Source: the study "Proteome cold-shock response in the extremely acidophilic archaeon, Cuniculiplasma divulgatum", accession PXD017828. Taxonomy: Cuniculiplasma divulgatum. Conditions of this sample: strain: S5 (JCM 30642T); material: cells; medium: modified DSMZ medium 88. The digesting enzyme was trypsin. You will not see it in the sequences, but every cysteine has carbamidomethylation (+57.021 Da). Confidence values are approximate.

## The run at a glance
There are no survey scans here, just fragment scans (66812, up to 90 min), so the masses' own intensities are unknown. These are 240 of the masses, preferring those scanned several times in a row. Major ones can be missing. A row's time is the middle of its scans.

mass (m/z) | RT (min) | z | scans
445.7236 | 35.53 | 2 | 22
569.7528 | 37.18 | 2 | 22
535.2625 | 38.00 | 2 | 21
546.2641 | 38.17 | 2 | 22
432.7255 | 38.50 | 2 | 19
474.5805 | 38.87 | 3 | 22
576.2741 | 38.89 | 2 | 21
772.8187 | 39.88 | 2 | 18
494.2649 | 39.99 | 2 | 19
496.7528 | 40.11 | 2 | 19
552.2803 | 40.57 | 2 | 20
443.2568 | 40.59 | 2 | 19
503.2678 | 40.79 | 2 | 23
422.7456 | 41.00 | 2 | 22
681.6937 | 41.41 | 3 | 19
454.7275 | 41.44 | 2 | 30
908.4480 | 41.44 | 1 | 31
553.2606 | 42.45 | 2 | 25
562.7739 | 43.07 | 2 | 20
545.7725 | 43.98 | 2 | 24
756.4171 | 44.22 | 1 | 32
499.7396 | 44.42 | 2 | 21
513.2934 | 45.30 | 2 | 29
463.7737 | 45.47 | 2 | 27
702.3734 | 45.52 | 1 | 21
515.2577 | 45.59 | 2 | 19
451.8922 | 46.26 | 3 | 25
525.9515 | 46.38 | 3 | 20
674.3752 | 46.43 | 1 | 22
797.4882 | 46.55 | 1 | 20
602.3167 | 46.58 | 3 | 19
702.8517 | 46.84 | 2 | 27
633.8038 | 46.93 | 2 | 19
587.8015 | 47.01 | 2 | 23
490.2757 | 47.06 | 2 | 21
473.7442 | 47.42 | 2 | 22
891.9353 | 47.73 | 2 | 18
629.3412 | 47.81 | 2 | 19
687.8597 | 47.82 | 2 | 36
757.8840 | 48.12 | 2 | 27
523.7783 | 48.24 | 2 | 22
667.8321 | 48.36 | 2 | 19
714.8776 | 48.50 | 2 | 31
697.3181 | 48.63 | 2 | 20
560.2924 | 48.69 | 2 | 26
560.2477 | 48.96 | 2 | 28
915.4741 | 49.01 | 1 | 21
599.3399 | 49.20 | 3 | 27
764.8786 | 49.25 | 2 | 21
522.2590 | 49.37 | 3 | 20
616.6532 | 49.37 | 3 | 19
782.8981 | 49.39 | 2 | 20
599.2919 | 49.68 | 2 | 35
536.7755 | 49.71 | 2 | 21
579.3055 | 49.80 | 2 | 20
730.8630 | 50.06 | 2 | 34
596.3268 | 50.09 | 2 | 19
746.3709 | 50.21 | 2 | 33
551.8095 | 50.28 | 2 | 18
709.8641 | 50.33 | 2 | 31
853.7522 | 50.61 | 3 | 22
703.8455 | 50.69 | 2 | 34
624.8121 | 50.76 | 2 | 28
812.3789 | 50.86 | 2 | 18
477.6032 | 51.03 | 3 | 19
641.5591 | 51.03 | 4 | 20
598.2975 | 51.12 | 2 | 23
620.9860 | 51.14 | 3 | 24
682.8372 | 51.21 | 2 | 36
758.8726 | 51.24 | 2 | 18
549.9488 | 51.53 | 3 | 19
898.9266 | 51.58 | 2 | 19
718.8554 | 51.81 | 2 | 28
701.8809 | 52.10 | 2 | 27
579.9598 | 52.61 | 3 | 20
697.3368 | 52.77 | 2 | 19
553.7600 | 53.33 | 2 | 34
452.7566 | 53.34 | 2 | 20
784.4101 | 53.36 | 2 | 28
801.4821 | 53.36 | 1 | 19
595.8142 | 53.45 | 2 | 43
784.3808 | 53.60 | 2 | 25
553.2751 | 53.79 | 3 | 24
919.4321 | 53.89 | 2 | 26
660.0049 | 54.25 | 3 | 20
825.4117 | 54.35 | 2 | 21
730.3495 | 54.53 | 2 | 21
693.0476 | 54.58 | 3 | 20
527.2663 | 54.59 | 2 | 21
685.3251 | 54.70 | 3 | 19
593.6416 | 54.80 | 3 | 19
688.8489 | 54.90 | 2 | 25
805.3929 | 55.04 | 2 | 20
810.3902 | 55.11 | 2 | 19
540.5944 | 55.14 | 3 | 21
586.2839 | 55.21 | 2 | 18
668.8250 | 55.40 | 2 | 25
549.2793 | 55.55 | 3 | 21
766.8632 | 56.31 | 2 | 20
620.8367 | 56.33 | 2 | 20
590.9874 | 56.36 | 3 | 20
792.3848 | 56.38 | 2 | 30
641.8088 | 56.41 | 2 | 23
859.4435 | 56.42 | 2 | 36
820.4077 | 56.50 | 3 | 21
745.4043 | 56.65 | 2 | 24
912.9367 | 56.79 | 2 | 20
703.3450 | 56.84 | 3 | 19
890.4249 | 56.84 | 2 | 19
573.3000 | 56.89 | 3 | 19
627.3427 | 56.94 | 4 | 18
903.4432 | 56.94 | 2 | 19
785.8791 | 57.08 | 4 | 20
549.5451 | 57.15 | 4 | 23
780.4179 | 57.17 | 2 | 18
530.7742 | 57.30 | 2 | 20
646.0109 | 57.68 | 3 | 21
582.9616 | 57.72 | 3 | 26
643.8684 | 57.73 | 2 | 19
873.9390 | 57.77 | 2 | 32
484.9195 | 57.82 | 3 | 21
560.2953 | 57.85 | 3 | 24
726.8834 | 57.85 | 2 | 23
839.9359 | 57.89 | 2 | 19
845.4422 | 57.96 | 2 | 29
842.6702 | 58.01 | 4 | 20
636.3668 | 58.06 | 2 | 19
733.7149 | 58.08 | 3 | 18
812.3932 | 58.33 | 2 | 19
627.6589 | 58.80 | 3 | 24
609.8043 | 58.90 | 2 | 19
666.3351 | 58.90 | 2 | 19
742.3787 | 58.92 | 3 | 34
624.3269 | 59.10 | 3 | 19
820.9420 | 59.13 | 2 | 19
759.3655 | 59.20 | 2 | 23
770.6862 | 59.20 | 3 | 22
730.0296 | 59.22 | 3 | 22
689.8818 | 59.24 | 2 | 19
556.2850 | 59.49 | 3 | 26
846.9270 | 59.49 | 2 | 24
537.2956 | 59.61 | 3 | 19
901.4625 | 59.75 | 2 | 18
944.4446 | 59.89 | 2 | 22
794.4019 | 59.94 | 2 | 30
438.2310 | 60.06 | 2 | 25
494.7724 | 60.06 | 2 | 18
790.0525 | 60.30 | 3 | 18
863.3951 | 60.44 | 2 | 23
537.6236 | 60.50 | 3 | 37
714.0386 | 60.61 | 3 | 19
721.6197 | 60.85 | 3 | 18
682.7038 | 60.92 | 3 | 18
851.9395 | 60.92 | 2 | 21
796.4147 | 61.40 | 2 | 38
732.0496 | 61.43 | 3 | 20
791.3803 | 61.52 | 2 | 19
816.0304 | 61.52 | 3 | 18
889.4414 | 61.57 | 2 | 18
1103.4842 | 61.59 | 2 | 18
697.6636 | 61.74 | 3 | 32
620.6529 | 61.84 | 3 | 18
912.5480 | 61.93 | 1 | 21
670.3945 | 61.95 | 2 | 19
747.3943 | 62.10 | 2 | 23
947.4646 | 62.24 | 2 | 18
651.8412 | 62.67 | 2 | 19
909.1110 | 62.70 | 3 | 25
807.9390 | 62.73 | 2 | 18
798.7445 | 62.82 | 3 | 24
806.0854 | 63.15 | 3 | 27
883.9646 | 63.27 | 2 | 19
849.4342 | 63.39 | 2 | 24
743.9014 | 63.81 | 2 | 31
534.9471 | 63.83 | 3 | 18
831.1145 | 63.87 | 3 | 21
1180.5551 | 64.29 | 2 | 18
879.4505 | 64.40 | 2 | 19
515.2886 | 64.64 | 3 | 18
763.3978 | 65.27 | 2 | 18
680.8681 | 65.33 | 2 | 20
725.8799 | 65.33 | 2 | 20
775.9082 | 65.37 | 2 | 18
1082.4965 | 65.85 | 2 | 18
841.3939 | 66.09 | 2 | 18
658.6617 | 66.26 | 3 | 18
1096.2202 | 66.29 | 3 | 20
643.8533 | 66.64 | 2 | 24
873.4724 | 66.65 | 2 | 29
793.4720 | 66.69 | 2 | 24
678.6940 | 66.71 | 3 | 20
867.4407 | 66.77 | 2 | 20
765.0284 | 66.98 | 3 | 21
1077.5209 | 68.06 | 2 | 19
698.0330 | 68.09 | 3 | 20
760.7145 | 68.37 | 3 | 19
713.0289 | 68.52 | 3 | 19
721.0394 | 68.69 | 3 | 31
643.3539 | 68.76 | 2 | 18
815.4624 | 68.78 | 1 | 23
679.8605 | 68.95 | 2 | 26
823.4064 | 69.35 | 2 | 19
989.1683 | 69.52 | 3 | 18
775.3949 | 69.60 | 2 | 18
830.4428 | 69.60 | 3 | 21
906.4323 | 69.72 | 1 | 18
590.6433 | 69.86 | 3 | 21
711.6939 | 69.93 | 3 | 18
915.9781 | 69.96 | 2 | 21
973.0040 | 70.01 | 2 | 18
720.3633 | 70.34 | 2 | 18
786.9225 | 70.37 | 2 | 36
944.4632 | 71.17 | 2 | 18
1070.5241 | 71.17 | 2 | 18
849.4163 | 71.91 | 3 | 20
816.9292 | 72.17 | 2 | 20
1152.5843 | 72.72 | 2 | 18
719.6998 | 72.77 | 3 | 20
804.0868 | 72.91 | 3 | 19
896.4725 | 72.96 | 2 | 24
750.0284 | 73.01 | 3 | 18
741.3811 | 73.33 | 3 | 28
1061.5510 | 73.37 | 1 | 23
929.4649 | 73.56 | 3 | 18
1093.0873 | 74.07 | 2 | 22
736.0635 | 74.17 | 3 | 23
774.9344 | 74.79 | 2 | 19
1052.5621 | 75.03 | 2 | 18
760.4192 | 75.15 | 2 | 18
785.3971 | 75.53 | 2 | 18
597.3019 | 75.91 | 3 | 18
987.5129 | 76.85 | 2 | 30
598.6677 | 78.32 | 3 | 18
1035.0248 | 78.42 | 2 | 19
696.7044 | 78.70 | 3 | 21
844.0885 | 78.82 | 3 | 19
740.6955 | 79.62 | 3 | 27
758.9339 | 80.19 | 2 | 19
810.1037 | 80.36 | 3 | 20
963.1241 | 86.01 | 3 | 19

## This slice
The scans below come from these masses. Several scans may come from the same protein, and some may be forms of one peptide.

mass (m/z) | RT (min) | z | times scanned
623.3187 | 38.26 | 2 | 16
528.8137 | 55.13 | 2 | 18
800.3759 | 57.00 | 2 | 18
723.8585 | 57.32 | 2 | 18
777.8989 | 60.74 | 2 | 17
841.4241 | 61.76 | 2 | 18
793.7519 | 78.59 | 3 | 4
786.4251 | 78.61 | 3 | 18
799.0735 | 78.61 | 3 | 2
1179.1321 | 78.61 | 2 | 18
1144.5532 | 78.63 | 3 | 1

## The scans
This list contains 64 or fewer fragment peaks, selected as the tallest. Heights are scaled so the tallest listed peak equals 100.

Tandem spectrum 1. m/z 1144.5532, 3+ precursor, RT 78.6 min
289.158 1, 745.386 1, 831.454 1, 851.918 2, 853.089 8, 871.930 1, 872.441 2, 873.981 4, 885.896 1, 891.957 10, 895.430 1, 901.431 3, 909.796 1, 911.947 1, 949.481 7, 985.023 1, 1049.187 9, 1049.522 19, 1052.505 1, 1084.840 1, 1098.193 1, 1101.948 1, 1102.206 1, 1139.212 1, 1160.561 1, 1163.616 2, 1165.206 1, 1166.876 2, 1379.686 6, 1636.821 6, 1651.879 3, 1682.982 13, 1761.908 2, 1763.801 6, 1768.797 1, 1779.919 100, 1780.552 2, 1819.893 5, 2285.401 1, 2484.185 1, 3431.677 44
Shortlist: no reliable match

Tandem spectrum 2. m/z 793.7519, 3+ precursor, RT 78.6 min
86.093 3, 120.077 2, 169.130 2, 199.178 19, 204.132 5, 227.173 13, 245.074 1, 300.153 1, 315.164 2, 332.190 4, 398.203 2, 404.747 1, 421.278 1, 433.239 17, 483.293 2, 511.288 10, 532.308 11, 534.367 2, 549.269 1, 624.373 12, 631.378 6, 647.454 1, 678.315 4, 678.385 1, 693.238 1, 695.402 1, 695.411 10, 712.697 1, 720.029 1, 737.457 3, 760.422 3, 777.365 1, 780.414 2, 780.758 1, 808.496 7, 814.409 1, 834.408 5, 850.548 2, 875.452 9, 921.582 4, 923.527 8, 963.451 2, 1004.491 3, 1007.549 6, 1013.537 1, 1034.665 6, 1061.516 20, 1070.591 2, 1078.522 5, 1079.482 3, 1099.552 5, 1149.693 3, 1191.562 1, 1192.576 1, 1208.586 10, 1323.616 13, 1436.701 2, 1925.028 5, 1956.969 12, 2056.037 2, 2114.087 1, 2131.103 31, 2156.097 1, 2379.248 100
Shortlist:
* LIPVSNLIAIDFGEDEVVTQGK with a sodium ion in place of a proton (+21.982 Da); the site is not settled, 90%
Identified fragments: a2 199.178, y2 204.132, b2 227.173, y3-NH3 315.164, y3 332.190, int(PVSN) 398.203, y4 433.239, int(PVSNL) 511.288, y5 532.308, b6 624.373, y6 631.378, b7 737.457, y7 760.422, b8 850.548, y8 875.452, b9 921.582, y9 1004.491, b10 1034.665, y10 1061.516, y11-NH3 1191.562, y11 1208.586, y18 1956.969, y19 2056.037, prec 2379.248

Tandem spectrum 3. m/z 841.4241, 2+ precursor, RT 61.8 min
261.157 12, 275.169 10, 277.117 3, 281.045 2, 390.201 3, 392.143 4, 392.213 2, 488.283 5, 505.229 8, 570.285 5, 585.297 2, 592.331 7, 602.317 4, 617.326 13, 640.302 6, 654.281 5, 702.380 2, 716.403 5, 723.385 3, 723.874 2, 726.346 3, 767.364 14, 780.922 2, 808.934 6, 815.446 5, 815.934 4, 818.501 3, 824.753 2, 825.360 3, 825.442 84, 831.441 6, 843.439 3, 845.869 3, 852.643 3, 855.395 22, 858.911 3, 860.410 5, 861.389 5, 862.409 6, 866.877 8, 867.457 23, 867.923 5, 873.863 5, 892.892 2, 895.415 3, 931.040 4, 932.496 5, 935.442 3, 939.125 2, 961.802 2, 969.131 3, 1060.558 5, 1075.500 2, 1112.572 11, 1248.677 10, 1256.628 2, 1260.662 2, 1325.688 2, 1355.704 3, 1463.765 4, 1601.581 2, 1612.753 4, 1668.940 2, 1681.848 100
Shortlist:
* ENINVYTVFPDSGVK, 60%
Identified fragments: b5 570.285, y6-NH3 585.297, y6 602.317, y8-NH3 831.441, y10 1112.572, y12 1325.688, prec 1681.848

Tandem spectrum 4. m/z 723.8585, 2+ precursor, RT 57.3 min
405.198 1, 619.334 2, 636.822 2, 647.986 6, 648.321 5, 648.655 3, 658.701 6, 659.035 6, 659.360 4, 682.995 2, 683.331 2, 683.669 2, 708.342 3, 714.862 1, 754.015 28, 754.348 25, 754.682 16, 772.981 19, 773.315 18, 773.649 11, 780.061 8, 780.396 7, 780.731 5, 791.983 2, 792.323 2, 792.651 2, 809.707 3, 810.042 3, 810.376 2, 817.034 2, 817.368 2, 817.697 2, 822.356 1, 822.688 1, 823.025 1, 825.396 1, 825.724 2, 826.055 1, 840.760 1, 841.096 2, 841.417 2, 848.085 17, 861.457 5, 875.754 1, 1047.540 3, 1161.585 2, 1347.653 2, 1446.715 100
Shortlist:
* VGENWELTIEEK, 90%
Identified fragments: y3 405.198, y5 619.334, prec-H2O++ 714.862, b7-H2O 810.376, y7 861.457, y8 1047.540, y9 1161.585, y11 1347.653, prec 1446.715

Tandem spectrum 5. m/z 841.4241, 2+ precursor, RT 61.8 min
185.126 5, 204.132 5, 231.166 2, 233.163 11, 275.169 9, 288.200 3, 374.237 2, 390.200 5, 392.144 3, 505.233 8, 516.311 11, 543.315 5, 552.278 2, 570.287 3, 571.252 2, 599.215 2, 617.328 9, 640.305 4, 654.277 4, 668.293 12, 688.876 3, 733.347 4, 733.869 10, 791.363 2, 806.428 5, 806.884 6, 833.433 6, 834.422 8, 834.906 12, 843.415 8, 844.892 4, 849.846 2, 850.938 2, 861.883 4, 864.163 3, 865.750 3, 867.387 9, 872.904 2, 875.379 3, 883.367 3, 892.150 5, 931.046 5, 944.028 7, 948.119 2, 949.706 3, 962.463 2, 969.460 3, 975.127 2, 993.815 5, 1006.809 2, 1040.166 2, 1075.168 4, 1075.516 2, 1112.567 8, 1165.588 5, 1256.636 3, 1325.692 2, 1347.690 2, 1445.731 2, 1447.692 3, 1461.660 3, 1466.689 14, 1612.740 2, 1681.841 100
Shortlist:
* ENINVYTVFPDSGVK, 60%
Identified fragments: b5-H2O 552.278, b5 570.287, b6 733.347, y10 1112.567, y12 1325.692, prec 1681.841

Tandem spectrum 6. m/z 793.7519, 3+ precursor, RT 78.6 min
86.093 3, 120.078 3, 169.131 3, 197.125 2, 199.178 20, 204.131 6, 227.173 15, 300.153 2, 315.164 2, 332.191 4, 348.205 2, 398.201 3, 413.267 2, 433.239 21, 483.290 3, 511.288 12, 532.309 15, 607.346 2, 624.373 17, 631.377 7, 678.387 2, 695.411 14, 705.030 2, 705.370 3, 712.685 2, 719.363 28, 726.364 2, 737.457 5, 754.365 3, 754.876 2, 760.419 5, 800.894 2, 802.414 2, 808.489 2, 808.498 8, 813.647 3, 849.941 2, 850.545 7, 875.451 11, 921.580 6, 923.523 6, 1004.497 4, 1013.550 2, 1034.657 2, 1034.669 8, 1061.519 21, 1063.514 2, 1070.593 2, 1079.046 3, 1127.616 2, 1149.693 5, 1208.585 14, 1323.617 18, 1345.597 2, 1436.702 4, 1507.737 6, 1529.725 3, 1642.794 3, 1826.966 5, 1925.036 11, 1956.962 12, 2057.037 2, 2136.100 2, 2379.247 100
Shortlist: unassigned

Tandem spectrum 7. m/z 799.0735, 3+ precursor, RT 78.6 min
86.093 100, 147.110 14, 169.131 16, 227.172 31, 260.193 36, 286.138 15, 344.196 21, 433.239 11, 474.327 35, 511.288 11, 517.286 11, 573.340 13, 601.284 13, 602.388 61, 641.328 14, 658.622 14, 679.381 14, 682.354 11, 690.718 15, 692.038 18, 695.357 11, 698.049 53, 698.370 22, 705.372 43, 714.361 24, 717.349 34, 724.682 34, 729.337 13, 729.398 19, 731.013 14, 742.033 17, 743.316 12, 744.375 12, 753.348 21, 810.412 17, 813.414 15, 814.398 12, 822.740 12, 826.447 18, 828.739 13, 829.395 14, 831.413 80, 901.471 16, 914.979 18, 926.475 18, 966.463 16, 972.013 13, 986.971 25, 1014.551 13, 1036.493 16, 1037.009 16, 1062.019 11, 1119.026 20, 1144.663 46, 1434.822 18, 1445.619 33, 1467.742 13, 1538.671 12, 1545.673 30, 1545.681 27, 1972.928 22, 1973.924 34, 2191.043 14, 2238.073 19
Shortlist: none found

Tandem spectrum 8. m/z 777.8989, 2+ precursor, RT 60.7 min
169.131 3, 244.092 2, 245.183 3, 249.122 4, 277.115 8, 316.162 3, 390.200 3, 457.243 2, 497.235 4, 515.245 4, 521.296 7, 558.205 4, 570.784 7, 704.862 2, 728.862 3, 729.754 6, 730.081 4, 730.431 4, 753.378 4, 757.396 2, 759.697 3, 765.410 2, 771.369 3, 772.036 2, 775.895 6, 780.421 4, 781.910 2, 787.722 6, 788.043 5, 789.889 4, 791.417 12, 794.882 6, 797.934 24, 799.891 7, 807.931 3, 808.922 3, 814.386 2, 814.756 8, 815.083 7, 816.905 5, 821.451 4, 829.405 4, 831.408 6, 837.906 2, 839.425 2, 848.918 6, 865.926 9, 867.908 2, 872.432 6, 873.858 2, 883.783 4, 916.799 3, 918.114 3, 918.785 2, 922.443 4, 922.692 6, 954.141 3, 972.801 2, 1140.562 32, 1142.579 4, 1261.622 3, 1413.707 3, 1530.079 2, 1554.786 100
Shortlist:
* FAPVPTENIEYFK, 90%
Identified fragments: b3 316.162, y3 457.243, y9++ 570.784, y9 1140.562, b11 1261.622, prec 1554.786

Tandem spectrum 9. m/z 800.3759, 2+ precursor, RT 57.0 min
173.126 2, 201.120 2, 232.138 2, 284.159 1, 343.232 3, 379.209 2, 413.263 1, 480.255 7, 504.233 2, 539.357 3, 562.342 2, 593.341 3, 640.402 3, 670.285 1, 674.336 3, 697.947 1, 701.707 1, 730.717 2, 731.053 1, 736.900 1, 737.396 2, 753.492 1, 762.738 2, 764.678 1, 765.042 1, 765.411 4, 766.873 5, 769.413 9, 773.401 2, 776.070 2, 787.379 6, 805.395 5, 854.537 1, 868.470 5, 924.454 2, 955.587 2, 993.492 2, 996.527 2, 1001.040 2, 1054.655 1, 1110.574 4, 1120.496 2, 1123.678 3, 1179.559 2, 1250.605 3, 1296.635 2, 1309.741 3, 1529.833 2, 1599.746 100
Shortlist:
* SDTGENQFQITFGR, 90%
Identified fragments: y2 232.138, y3 379.209, y4 480.255, y5 593.341, y7 868.470, y8 996.527, y9 1110.574, b10 1120.496, y11 1296.635, prec 1599.746

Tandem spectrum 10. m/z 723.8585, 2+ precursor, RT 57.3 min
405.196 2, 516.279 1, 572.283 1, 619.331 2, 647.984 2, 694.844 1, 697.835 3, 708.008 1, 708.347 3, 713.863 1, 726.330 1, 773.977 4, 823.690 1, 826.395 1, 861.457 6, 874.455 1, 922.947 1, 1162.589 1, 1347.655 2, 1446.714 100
The same precursor as scan 4 and at about the same time. Shared peaks include scan 4's y3, y5, y7 and y11.
Shortlist:
* VGENWELTIEEK, 90%
Identified fragments: y3 405.196, y9-H2O++ 572.283, y5 619.331, y7 861.457, y11 1347.655, prec 1446.714

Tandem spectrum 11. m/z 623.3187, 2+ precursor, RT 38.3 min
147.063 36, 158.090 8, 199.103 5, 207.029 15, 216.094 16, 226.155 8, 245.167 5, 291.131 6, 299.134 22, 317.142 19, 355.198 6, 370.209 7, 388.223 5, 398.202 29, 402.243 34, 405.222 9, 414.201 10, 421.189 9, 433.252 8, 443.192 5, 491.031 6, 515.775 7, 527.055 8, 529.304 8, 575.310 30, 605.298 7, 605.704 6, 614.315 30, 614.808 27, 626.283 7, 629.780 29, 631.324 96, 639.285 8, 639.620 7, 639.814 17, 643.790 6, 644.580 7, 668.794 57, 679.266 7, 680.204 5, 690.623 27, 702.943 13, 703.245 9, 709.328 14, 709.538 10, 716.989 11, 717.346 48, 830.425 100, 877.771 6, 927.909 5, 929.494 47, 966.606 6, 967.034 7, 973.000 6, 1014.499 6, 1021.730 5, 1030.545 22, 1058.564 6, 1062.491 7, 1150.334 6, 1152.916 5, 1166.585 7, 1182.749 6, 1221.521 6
Shortlist:
* SGATVIETNEPK, 90%
Identified fragments: b3 216.094, y2-H2O 226.155, b4-H2O 299.134, b4 317.142, y3-H2O 355.198, b5-H2O 398.202, y9++ 515.775, b6 529.304, prec-H2O++ 614.315, prec-NH3++ 614.808, y6 717.346, y7 830.425, y8 929.494, y9 1030.545

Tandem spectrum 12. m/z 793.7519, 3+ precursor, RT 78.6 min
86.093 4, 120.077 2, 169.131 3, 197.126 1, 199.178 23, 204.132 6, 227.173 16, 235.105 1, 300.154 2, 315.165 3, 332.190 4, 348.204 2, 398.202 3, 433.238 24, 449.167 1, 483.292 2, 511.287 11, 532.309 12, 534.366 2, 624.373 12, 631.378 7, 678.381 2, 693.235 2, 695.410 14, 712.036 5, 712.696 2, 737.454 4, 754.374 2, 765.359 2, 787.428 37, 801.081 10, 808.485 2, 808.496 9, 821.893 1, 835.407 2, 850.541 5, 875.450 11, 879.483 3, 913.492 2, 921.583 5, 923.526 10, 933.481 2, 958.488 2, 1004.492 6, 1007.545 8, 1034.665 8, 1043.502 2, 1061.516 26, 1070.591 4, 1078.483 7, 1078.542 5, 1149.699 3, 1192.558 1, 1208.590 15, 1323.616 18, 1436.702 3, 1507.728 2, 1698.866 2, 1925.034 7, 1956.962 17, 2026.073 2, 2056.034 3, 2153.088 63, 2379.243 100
The same precursor as scan 2 and at about the same time. Recurring here: that scan's y5, y6, y8, y9, y10, y11, y18 and y19.
Shortlist:
* LIPVSNLIAIDFGEDEVVTQGK with a sodium ion in place of a proton (+21.982 Da) (unlocalised), 90%
Identified fragments: a2 199.178, y2 204.132, b2 227.173, y3-NH3 315.165, y3 332.190, int(PVSN) 398.202, y4 433.238, int(FGED) 449.167, int(PVSNL) 511.287, y5 532.309, b6 624.373, y6 631.378, b7 737.454, y14++ 765.359, y15++ 821.893, b8 850.541, y8 875.450, b9 921.583, y9 1004.492, b10 1034.665, y10-H2O 1043.502, y10 1061.516, y11 1208.590, y18 1956.962, y19 2056.034, y20 2153.088, prec 2379.243

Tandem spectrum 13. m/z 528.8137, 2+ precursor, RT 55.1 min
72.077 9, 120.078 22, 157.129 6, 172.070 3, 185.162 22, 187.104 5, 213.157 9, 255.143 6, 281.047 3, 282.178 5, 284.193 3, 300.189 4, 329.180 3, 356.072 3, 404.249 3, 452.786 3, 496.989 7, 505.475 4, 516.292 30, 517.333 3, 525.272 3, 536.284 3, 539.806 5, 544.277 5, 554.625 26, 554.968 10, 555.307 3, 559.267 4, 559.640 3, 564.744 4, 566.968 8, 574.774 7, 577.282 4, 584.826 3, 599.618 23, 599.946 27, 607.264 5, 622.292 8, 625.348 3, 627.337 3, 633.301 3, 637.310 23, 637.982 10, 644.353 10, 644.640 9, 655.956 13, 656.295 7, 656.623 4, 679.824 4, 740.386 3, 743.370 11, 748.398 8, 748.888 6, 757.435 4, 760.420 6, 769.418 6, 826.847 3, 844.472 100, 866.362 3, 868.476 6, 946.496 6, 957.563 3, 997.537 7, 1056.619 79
Shortlist:
* VISIQPFPR, 99%
Identified fragments: a2 185.162, b2 213.157, y2-NH3 255.143, b3-H2O 282.178, b3 300.189, int(SIQ) 329.180, y4 516.292, y5-NH3 627.337, y5 644.353, y6 757.435, y7 844.472, y8 957.563, prec 1056.619

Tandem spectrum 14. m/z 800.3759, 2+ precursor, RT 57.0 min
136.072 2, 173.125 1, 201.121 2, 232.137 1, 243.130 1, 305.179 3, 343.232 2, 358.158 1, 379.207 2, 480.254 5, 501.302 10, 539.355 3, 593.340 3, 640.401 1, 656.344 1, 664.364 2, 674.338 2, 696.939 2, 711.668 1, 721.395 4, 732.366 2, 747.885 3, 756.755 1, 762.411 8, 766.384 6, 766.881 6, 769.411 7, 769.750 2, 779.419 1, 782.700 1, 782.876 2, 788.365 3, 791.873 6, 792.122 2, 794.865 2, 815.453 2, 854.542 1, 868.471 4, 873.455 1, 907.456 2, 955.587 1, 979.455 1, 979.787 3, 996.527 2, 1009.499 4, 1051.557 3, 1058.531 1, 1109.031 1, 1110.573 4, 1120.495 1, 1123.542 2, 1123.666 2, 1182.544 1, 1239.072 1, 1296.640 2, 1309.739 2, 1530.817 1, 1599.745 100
The same precursor as scan 9 and at about the same time. Recurring here: scan 9's y2, y3, y4, y5, y7, y8, y9 and y11.
Shortlist:
* SDTGENQFQITFGR, 90%
Identified fragments: y2 232.137, y3 379.207, y4 480.254, y5 593.340, y6 721.395, prec-NH3++ 791.873, y7 868.471, y8 996.527, y9 1110.573, b10 1120.495, y11 1296.640, prec 1599.745

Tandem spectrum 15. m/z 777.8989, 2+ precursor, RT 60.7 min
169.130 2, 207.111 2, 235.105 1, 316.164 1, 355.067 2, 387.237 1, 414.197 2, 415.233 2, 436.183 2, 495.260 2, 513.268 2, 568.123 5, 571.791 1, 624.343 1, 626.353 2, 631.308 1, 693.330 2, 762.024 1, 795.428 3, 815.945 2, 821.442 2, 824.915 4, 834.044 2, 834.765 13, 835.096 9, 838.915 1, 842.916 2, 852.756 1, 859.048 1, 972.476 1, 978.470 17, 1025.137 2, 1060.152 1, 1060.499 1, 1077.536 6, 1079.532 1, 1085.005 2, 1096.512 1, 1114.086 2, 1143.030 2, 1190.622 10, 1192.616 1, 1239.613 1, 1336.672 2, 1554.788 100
Shortlist:
* FAPVPTENIEYFK, 90%
Identified fragments: b3 316.164, a4 387.237, b4 415.233, y10 1239.613, y11 1336.672, prec 1554.788

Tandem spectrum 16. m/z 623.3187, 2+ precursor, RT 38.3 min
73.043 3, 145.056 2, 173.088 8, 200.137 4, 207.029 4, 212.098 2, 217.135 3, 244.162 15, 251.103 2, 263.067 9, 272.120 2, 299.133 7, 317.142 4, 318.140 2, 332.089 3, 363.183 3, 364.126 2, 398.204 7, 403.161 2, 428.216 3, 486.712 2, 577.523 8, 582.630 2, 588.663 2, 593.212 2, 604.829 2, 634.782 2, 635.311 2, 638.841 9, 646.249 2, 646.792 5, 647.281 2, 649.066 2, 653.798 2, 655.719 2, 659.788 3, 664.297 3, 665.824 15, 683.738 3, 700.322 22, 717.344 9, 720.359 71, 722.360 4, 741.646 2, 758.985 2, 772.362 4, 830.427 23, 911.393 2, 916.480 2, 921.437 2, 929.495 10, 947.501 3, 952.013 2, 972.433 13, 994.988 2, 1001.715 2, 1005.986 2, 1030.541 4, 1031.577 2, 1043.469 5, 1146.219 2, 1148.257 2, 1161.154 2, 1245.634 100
The same precursor as scan 11 and at about the same time. Recurring here: scan 11's b4, y6, y7, y8 and y9.
Shortlist:
* SGATVIETNEPK, 90%
Identified fragments: y2 244.162, b4-H2O 299.133, b4 317.142, b5-H2O 398.204, y6-NH3 700.322, y6 717.344, y7 830.427, y8 929.495, y9 1030.541, prec 1245.634

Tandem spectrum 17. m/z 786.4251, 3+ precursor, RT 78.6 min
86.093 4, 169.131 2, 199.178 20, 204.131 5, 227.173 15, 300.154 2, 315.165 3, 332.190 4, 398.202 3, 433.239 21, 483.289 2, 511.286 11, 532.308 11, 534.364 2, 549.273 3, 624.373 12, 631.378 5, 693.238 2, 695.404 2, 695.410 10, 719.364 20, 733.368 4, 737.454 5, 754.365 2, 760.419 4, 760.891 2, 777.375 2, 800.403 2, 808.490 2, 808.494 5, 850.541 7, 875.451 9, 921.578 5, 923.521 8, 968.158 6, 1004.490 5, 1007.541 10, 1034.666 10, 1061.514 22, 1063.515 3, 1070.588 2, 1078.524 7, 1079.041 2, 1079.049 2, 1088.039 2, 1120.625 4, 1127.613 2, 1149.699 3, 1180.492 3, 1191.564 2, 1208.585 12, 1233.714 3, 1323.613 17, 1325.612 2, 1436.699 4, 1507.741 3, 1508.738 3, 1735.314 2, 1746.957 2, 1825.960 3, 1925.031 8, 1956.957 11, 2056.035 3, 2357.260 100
Compared with scan 2, the neutral mass is about 21.98 Da lighter. Shared peaks include that scan's y4, y5, y6, y7, y8, y9, y10 and y11.
Shortlist:
* LIPVSNLIAIDFGEDEVVTQGK, 99%
Identified fragments: a2 199.178, y2 204.131, b2 227.173, int(AID) 300.154, y3-NH3 315.165, y3 332.190, int(PVSN) 398.202, y4 433.239, int(PVSNL) 511.286, y5 532.308, b6 624.373, y6 631.378, b7 737.454, y14++ 754.365, y7 760.419, b8 850.541, y8 875.451, b9 921.578, y9 1004.490, b10 1034.666, y10 1061.514, b11 1149.699, y11-NH3 1191.564, y11 1208.585, y12 1323.613, y13 1436.699, y14 1507.741, y14 isotope 1508.738, b17 1825.960, b18 1925.031, prec 2357.260

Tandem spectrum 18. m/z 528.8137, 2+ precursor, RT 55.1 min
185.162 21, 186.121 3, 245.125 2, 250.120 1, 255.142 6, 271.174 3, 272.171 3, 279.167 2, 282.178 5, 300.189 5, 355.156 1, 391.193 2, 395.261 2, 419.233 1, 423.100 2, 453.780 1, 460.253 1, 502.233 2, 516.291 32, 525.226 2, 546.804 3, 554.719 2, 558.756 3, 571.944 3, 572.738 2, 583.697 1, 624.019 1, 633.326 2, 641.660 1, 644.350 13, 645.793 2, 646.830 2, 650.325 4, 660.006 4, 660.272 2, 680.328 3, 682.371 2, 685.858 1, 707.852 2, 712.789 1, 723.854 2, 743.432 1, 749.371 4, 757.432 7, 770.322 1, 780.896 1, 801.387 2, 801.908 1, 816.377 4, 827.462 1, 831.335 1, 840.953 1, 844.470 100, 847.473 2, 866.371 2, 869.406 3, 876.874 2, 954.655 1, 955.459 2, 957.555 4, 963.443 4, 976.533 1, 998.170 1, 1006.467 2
The same precursor as scan 13 and at about the same time. The peaks in common include that scan's b3, y4, y5, y6, y7 and y8.
Shortlist:
* VISIQPFPR, 99%
Identified fragments: a2 185.162, y2-NH3 255.142, y2 272.171, b3-H2O 282.178, b3 300.189, b4-H2O 395.261, y3 419.233, y4 516.291, y5 644.350, y6 757.432, y7 844.470, y8 957.555

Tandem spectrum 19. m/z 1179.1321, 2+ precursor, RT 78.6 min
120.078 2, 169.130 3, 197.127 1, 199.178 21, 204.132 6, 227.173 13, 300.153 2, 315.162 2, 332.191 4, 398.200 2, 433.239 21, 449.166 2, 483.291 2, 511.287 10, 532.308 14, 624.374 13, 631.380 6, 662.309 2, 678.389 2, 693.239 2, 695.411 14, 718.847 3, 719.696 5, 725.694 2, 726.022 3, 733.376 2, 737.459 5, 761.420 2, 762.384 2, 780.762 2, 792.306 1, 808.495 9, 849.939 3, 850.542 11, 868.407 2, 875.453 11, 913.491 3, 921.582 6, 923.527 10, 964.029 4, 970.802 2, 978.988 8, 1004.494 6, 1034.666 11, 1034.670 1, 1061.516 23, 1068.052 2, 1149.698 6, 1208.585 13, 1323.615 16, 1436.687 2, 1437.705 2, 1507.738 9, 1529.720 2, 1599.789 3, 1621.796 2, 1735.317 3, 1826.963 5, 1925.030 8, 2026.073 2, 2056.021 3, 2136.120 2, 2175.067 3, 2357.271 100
The same neutral mass as scan 17, at another charge and at about the same time. Recurring here: scan 17's y6, y8, y9, y10, y11, y12, y13 and y14.
Shortlist:
* LIPVSNLIAIDFGEDEVVTQGK, 99%
Identified fragments: imm. F 120.078, int(PV) 197.127, a2 199.178, y2 204.132, b2 227.173, y3-NH3 315.162, y3 332.191, y4 433.239, int(DFGE) 449.166, int(PVSNL) 511.287, y5 532.308, b6 624.374, y6 631.380, y12++ 662.309, y13++ 718.847, b7 737.459, b8 850.542, y8 875.453, b9 921.582, y9 1004.494, b10 1034.666, y10 1061.516, b11 1149.698, y11 1208.585, y12 1323.615, y13 1436.687, y14 1507.738, b18 1925.030, b19 2026.073, b20-H2O 2136.120, prec 2357.271

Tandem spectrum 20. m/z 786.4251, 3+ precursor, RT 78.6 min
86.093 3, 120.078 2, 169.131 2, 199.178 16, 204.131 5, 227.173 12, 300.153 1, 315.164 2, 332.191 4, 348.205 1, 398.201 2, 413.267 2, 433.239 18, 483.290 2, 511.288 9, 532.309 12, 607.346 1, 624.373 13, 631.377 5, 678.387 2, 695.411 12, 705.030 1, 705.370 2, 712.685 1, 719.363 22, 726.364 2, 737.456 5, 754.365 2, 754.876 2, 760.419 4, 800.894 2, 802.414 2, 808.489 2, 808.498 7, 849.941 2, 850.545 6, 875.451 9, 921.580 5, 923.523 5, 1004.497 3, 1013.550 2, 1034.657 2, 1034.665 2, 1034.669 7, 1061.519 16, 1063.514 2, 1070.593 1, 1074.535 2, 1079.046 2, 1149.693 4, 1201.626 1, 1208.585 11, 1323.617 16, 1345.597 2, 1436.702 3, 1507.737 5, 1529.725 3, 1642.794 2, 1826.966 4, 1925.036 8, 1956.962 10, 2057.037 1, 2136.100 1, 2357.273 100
The same precursor as scan 17 and at about the same time. The peaks in common include scan 17's y8, y9, y10, y11, y12, y13, y14 and y14++.
Shortlist:
* LIPVSNLIAIDFGEDEVVTQGK, 99%
Identified fragments: a2 199.178, y2 204.131, b2 227.173, y3-NH3 315.164, y3 332.191, y4 433.239, int(PVSNL) 511.288, y5 532.309, b6-NH3 607.346, b6 624.373, y6 631.377, b7 737.456, y14++ 754.365, y7 760.419, b8 850.545, y8 875.451, b9 921.580, y9 1004.497, b10 1034.657, y10 1061.519, b11 1149.693, y11 1208.585, y12 1323.617, y13 1436.702, y14 1507.737, b18 1925.036, b20-H2O 2136.100, prec 2357.273

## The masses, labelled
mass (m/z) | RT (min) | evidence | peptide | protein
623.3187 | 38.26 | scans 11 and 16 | SGATVIETNEPK | Cysteine synthase A (A0A1N5U8Y7)
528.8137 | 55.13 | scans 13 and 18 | VISIQPFPR | Uncharacterized protein (A0A1N5W4H7)
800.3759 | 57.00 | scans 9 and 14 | SDTGENQFQITFGR | Uncharacterized protein (A0A1N5W4H7)
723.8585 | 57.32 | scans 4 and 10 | VGENWELTIEEK | Uncharacterized protein (A0A1N5W4H7)
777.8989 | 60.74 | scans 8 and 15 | FAPVPTENIEYFK | Uncharacterized protein (A0A1N5W4H7)
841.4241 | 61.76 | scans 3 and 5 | ENINVYTVFPDSGVK (uncertain) | Cysteine synthase A (A0A1N5U8Y7), if the peptide is right
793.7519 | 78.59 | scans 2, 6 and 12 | LIPVSNLIAIDFGEDEVVTQGK with a sodium ion in place of a proton (+21.982 Da); the site is not settled | Uncharacterized protein (A0A1N5T0J0)
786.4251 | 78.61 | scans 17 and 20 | LIPVSNLIAIDFGEDEVVTQGK | Uncharacterized protein (A0A1N5T0J0)
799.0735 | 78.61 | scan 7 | no label | -
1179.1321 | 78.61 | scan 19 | LIPVSNLIAIDFGEDEVVTQGK | Uncharacterized protein (A0A1N5T0J0)
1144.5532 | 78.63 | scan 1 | no label | -

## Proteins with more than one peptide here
- Scans 4, 8, 9, 10, 13, 14, 15 and 18: 4 peptides of Uncharacterized protein (CSP5_1658, A0A1N5W4H7). These scans cover residues 11-46 and 74-85 of its 93 residues.